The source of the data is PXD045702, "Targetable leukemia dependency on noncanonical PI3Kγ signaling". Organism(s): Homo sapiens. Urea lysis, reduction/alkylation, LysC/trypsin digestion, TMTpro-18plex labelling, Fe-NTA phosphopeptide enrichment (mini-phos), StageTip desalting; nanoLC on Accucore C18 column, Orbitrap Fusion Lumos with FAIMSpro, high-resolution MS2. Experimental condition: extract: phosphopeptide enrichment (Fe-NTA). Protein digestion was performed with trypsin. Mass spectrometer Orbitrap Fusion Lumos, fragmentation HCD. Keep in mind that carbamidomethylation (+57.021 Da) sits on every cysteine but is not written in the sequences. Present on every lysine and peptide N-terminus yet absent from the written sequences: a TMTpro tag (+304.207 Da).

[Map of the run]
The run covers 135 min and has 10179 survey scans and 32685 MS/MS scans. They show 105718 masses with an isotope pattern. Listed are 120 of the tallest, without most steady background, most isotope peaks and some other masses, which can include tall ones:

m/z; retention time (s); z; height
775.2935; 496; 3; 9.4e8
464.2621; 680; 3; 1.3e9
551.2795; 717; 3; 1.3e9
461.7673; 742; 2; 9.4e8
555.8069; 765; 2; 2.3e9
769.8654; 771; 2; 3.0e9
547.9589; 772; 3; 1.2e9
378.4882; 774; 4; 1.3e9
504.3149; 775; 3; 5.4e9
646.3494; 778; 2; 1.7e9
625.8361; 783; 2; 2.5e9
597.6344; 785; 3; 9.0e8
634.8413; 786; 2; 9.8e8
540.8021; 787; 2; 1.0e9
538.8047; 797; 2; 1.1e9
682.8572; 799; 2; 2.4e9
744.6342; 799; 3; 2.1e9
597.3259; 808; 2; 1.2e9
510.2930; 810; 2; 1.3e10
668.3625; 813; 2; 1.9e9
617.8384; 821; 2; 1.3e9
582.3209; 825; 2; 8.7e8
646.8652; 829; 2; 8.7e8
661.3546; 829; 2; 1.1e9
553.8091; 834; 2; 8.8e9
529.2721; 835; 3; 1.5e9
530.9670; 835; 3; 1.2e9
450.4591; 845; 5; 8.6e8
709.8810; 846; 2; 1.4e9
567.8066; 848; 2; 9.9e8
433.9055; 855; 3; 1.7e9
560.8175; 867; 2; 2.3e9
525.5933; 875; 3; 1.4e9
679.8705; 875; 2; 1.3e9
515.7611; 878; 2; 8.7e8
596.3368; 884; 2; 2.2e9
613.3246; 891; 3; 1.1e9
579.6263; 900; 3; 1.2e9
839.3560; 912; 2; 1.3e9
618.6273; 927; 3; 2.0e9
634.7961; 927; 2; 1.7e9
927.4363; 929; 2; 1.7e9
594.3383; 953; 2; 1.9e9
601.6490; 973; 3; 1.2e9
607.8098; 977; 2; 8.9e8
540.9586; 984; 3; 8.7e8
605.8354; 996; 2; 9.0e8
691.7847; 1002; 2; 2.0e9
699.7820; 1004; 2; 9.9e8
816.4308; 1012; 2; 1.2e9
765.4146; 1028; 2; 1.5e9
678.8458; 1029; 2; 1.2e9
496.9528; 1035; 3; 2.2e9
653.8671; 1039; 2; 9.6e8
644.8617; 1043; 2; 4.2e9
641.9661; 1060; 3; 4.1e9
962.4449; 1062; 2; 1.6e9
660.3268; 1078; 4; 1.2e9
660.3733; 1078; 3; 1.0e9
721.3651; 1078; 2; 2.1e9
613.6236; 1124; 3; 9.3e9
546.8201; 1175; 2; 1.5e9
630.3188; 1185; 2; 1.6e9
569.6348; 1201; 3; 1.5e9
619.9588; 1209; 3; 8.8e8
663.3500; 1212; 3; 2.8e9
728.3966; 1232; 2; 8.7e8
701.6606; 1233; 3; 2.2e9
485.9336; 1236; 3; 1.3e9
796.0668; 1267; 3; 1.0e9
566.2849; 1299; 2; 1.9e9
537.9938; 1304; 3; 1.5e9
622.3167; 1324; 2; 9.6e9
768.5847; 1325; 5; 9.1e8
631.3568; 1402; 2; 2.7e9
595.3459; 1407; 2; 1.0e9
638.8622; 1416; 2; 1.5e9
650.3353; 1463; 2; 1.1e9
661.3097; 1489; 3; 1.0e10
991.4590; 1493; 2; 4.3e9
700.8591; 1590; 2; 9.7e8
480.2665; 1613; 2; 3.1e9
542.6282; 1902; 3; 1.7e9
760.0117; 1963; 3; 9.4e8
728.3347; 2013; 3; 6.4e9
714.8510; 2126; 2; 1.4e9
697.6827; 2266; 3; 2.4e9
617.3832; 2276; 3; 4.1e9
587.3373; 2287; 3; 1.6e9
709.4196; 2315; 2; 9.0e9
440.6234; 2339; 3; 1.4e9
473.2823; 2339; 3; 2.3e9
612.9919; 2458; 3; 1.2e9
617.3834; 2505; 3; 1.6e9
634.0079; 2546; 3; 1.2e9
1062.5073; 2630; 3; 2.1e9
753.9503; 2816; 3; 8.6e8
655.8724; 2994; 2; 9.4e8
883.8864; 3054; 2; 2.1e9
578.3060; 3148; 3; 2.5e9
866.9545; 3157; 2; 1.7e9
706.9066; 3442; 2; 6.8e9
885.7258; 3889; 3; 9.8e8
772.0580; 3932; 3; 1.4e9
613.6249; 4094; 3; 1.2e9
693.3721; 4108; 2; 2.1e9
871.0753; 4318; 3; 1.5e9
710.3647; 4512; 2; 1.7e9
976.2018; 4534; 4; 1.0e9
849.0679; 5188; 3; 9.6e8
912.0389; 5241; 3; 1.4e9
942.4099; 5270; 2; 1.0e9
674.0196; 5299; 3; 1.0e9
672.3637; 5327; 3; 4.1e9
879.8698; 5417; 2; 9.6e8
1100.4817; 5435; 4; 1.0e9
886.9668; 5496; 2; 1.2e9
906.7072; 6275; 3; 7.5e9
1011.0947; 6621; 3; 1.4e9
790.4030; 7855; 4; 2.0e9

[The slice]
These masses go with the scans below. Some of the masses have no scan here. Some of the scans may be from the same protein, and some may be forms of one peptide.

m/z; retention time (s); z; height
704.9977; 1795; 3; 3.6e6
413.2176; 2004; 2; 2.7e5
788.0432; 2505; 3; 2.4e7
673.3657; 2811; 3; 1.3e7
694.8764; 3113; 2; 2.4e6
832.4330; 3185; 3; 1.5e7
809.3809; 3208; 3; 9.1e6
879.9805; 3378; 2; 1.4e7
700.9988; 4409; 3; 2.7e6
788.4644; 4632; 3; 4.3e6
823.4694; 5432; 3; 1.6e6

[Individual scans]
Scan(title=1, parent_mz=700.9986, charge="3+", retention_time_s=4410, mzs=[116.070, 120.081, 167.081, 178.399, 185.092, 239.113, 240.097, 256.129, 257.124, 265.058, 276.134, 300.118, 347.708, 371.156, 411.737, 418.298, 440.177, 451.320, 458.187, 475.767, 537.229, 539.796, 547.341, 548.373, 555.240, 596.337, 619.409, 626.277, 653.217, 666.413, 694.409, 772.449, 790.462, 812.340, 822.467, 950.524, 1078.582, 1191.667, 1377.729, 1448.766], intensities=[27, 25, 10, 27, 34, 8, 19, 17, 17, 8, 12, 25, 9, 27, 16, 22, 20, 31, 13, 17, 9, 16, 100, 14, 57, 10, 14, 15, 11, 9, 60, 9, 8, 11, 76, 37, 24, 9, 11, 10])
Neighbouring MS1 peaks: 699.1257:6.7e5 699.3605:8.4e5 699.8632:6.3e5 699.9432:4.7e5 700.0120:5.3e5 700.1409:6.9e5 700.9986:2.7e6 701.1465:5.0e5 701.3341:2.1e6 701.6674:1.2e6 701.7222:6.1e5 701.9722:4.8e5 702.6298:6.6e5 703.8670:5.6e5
Interpretation: LEFQQQLGEAPSDAS[Phospho]P 0.98
Protein: Bublin coiled-coil protein (BBLN, Q9BUW7)
Interpreted peaks:
116.070,y1 +P
653.217,y6
418.298,b1 +L
547.341,b2 +E
694.409,b3 +F
822.467,b4 +Q
950.524,b5 +Q
1078.582,b6 +Q
1191.667,b7 +L
1377.729,b9 +GE
1448.766,b10 +A
185.092,y2-H3PO4
265.058,y2-H2O
256.129,y3-H3PO4
371.156,y4-H3PO4
458.187,y5-H3PO4
555.240,y6-H3PO4
626.277,y7-H3PO4
812.340,y9-H3PO4
666.413,a3
257.124,int QQ
276.134,int FQ
300.118,int PSD
120.081,imm F

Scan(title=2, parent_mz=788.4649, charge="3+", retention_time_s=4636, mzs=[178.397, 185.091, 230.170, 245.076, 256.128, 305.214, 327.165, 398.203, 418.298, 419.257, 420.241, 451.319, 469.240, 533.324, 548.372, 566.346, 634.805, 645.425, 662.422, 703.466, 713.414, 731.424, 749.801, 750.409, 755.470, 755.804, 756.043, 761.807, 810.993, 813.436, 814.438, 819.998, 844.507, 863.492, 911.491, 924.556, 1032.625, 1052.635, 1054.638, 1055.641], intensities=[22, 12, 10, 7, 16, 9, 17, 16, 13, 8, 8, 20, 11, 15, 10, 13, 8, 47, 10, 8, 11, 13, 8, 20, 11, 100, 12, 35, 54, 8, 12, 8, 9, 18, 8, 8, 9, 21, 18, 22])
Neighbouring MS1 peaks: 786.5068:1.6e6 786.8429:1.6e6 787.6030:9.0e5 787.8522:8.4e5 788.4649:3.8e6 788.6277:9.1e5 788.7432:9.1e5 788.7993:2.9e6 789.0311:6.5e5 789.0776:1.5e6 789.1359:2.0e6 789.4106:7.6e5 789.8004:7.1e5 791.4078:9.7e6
Interpretation: IATISLESKS[Phospho]PPK 0.95
Protein: Histone-lysine N-methyltransferase, H3 lysine-79 specific (DOT1L, Q8TEK3)
Interpreted peaks:
451.319,y1 +K
548.372,y2 +P
645.425,y3 +P
418.298,b1 +I
703.466,b4 +ATI
1032.625,b7 +SLE
398.203,y4-NH3(2+)
924.556,y12-H3PO4(2+)
810.993,b10-H3PO4(2+)
755.804,precursor-H3PO4(3+)
305.214,whole tag

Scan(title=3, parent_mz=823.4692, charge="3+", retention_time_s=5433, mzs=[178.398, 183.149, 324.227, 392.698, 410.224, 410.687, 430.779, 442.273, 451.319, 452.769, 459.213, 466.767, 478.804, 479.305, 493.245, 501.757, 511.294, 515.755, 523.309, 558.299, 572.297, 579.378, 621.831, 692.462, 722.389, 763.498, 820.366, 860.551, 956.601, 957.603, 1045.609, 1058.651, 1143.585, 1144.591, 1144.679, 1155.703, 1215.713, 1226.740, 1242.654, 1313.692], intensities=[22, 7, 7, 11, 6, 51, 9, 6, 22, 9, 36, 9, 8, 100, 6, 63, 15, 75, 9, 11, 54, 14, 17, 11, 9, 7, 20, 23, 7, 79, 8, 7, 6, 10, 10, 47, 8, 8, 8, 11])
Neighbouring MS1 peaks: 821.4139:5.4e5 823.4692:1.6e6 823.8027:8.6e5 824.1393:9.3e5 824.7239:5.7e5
Interpretation: HS[Phospho]PNPLLVAPTPPALQK 0.99
Protein: Histone-lysine N-methyltransferase, H3 lysine-79 specific (DOT1L, Q8TEK3)
Interpreted peaks:
451.319,y1 +K
579.378,y2 +Q
692.462,y3 +L
763.498,y4 +A
860.551,y5 +P
430.779,y5(2+)
957.603,y6 +P
479.305,y6(2+)
1058.651,y7 +T
1155.703,y8 +P
1226.740,y9 +A
442.273,b1 +H
820.366,b4 +S[Phospho]PN
410.687,b4(2+)
459.213,b5(2+) +P
515.755,b6(2+) +L
1143.585,b7 +L
572.297,b7(2+)
1242.654,b8 +V
621.831,b8(2+)
1313.692,b9 +A
511.294,b2-H3PO4
722.389,b4-H3PO4
410.224,b5-H3PO4(2+)
466.767,b6-H3PO4(2+)
1045.609,b7-H3PO4
523.309,b7-H3PO4(2+)
1144.679,b8-H3PO4
1215.713,b9-H3PO4
324.227,int PLL

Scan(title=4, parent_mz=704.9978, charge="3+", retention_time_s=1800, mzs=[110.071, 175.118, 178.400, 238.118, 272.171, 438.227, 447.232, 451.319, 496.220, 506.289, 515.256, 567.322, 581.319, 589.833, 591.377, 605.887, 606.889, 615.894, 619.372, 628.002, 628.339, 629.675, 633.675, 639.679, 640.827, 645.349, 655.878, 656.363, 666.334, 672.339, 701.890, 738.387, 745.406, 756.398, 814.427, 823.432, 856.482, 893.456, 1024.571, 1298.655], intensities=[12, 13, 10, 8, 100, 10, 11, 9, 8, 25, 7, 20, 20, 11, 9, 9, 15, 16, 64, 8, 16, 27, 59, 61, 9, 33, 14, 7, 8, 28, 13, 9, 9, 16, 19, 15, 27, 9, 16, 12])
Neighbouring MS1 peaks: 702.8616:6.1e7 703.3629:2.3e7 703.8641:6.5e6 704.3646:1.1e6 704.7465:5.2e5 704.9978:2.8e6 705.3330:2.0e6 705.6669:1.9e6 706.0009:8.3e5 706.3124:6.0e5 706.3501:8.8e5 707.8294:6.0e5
Interpretation: NSLPAS[Phospho]PAHQLSSS[Phospho]PR 0.90 or NSLPAS[Phospho]PAHQLSS[Phospho]SPR 0.05
These differ only in where the modification sits.
Protein: Histone-lysine N-methyltransferase, H3 lysine-79 specific (DOT1L, Q8TEK3)
Interpreted peaks (first sequence):
175.118,y1 +R
272.171,y2 +P
496.220,y8(2+)
506.289,b2 +NS
619.372,b3 +L
515.256,y5-H3PO4
628.339,y6-H3PO4
756.398,y7-H3PO4
893.456,y8-H3PO4
447.232,y8-H3PO4(2+)
856.482,b6-H3PO4
1024.571,b8-H3PO4
581.319,b9-H3PO4(2+)
645.349,b10-H3PO4(2+)
701.890,b11-H3PO4(2+)
745.406,b12-H3PO4(2+)
591.377,a3
672.339,precursor-H3PO4(3+)
110.071,imm H

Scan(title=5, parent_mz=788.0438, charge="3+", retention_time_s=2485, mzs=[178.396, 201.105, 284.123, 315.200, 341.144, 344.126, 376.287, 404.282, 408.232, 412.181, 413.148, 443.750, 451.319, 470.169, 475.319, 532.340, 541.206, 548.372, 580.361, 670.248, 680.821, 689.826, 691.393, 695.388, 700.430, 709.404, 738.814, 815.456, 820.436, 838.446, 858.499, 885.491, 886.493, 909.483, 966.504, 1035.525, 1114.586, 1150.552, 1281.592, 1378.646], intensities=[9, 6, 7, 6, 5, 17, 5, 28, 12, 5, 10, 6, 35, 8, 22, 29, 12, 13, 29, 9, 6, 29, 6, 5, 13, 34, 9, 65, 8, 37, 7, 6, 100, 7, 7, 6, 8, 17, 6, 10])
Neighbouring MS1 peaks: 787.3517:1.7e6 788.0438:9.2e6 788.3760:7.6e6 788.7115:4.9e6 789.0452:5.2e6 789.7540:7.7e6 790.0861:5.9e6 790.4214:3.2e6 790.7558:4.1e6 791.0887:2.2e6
Interpretation: VAGPADAPMDS[Phospho]GAEEEK 0.99
Protein: Histone-lysine N-methyltransferase, H3 lysine-79 specific (DOT1L, Q8TEK3)
Interpreted peaks:
451.319,y1 +K
580.361,y2 +E
709.404,y3 +E
838.446,y4 +E
909.483,y5 +A
966.504,y6 +G
738.814,y10(2+)
404.282,b1 +V
475.319,b2 +A
532.340,b3 +G
700.430,b5 +PA
815.456,b6 +D
886.493,b7 +A
1114.586,b9 +PM
691.393,y3-H2O
820.436,y4-H2O
1035.525,y7-H3PO4
1150.552,y8-H3PO4
1281.592,y9-H3PO4
1378.646,y10-H3PO4
689.826,y10-H3PO4(2+)
376.287,a1
858.499,a7
284.123,int PAD
341.144,int GPAD
344.126,int PMD

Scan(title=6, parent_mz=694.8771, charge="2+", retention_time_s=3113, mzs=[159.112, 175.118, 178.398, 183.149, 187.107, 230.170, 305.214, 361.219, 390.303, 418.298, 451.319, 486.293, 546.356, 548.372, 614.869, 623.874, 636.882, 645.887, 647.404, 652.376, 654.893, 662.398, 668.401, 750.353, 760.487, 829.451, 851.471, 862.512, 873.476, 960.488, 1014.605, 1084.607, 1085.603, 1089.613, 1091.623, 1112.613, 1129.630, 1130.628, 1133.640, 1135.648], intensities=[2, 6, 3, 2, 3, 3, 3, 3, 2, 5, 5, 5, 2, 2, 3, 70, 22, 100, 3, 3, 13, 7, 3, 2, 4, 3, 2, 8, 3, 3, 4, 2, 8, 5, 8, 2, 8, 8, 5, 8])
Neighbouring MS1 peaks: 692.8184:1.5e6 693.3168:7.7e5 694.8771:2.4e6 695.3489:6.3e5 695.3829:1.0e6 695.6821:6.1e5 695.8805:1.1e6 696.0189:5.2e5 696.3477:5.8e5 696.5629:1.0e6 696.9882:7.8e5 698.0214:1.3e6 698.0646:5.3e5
Interpretation: IQTLTS[Phospho]SVR 0.65 or IQTLT[Phospho]SSVR 0.30
These differ only in where the modification sits.
Protein: NADPH--cytochrome P450 reductase (POR, P16435)
Interpreted peaks (first sequence):
175.118,y1 +R
361.219,y3 +SV
418.298,b1 +I
546.356,b2 +Q
647.404,b3 +T
760.487,b4 +L
873.476,y8-H3PO4
390.303,a1
645.887,precursor-H3PO4(2+)
305.214,whole tag

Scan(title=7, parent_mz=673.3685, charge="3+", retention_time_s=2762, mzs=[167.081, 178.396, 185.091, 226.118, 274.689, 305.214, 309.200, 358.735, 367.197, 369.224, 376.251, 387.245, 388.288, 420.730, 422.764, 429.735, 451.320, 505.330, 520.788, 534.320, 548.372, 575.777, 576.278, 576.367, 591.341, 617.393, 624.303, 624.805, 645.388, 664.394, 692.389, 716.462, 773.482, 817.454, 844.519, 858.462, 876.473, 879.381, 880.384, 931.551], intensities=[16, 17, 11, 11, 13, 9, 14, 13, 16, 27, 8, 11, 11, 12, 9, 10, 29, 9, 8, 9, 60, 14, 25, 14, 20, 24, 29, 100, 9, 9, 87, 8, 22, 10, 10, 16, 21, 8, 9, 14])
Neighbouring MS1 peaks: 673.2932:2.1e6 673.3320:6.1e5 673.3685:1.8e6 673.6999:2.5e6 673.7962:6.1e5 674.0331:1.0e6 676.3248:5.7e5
Interpretation: ASAGTPSLSAGVS[Phospho]PK 0.99
Protein: Histone-lysine N-methyltransferase, H3 lysine-79 specific (DOT1L, Q8TEK3)
Interpreted peaks:
451.320,y1 +K
548.372,y2 +P
274.689,y2(2+)
376.251,b1 +A
534.320,b3 +SA
591.341,b4 +G
692.389,b5 +T
876.473,b7 +PS
617.393,y3-H3PO4
309.200,y3-H3PO4(2+)
716.462,y4-H3PO4
358.735,y4-H3PO4(2+)
773.482,y5-H3PO4
387.245,y5-H3PO4(2+)
844.519,y6-H3PO4
422.764,y6-H3PO4(2+)
931.551,y7-H3PO4
858.462,b7-H2O
664.394,a5
167.081,int PS-H2O
185.091,int PS
305.214,whole tag

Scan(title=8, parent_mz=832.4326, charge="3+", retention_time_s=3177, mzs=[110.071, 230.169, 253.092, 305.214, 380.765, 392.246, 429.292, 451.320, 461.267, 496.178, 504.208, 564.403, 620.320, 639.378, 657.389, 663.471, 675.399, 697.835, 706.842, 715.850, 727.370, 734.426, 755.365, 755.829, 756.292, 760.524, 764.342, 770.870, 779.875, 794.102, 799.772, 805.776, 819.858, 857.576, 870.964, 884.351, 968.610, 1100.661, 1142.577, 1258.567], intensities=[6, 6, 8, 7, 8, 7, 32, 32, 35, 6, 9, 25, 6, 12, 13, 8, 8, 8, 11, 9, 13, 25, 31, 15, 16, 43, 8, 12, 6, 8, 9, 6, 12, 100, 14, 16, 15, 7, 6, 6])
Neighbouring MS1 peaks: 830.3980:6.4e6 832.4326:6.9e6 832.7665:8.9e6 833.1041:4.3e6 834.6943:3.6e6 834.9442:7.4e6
Interpretation: SS[Phospho]PVPYQDHDQPPVLK 0.98
Protein: Histone-lysine N-methyltransferase, H3 lysine-79 specific (DOT1L, Q8TEK3)
Interpreted peaks:
451.320,y1 +K
564.403,y2 +L
663.471,y3 +V
760.524,y4 +P
380.765,y4(2+)
857.576,y5 +P
429.292,y5(2+)
1100.661,y7 +DQ
870.964,y12(2+)
392.246,b1 +S
755.365,b4 +S[Phospho]PV
1258.567,b8
755.829,b10(2+) +HD
819.858,b11(2+) +Q
968.610,y6-NH3
461.267,b2-H3PO4
657.389,b4-H3PO4
706.842,b10-H3PO4(2+)
770.870,b11-H3PO4(2+)
727.370,a4
799.772,precursor-H3PO4(3+)
253.092,int DH
496.178,int QDHD
504.208,int PYQD
756.292,int PYQDHD
110.071,imm H
305.214,whole tag

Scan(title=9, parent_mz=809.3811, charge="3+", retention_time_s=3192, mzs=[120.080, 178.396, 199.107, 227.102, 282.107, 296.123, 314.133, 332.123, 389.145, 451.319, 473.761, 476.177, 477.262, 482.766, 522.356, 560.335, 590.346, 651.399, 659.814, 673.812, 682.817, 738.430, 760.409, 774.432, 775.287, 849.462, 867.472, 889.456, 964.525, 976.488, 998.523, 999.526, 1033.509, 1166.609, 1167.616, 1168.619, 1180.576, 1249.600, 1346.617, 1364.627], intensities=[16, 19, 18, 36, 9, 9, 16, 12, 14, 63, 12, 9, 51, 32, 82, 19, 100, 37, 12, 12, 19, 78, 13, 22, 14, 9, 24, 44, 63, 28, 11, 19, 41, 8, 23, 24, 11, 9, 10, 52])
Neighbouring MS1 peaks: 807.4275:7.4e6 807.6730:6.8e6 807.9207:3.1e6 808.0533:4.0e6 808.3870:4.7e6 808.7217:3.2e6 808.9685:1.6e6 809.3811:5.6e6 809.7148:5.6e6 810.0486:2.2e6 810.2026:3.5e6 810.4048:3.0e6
Interpretation: GDLPSDSGFS[Phospho]DPESEAK 0.99
Protein: Histone-lysine N-methyltransferase, H3 lysine-79 specific (DOT1L, Q8TEK3)
Interpreted peaks:
451.319,y1 +K
522.356,y2 +A
651.399,y3 +E
738.430,y4 +S
867.472,y5 +E
964.525,y6 +P
482.766,y6(2+)
477.262,b2 +GD
590.346,b3 +L
774.432,b5 +PS
889.456,b6 +D
976.488,b7 +S
1033.509,b8 +G
1180.576,b9 +F
849.462,y5-H2O
473.761,y6-H2O(2+)
1249.600,b10-H3PO4
1364.627,b11-H3PO4
199.107,int PE-CO
227.102,int PE
296.123,int PES-H2O
314.133,int PES
120.080,imm F

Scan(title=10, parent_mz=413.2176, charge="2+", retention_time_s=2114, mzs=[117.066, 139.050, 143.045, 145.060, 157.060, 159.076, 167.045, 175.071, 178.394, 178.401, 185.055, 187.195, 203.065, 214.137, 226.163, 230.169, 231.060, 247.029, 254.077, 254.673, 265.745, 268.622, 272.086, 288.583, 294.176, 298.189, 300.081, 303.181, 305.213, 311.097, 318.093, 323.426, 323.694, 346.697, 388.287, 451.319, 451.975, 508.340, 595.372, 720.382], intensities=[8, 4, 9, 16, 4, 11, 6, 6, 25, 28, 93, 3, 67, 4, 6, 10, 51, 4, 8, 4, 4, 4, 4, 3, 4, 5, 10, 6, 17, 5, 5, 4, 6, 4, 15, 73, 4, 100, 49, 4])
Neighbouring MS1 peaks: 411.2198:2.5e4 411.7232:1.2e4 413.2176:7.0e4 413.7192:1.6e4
Interpretation: not identified

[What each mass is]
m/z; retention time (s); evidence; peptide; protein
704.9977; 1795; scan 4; NSLPAS[Phospho]PAHQLSSS[Phospho]PR (site uncertain); DOT1L
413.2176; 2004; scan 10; unknown; -
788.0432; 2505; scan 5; VAGPADAPMDS[Phospho]GAEEEK; DOT1L
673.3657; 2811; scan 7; ASAGTPSLSAGVS[Phospho]PK; DOT1L
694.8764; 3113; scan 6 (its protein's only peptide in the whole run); IQTLTS[Phospho]SVR (site uncertain); POR (rests on one peptide)
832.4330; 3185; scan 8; SS[Phospho]PVPYQDHDQPPVLK; DOT1L
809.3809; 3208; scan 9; GDLPSDSGFS[Phospho]DPESEAK; DOT1L
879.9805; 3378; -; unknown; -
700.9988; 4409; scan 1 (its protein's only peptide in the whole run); LEFQQQLGEAPSDAS[Phospho]P; BBLN (rests on one peptide)
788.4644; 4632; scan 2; IATISLESKS[Phospho]PPK; DOT1L
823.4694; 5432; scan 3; HS[Phospho]PNPLLVAPTPPALQK; DOT1L

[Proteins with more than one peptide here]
- Scans 2, 3, 4, 5, 7, 8 and 9: 7 peptides of Histone-lysine N-methyltransferase, H3 lysine-79 specific (DOT1L, Q8TEK3). These scans cover residues 364-380, 470-486, 996-1011, 1026-1042, 1092-1106, 1152-1167 and 1204-1216 of its 1537 residues.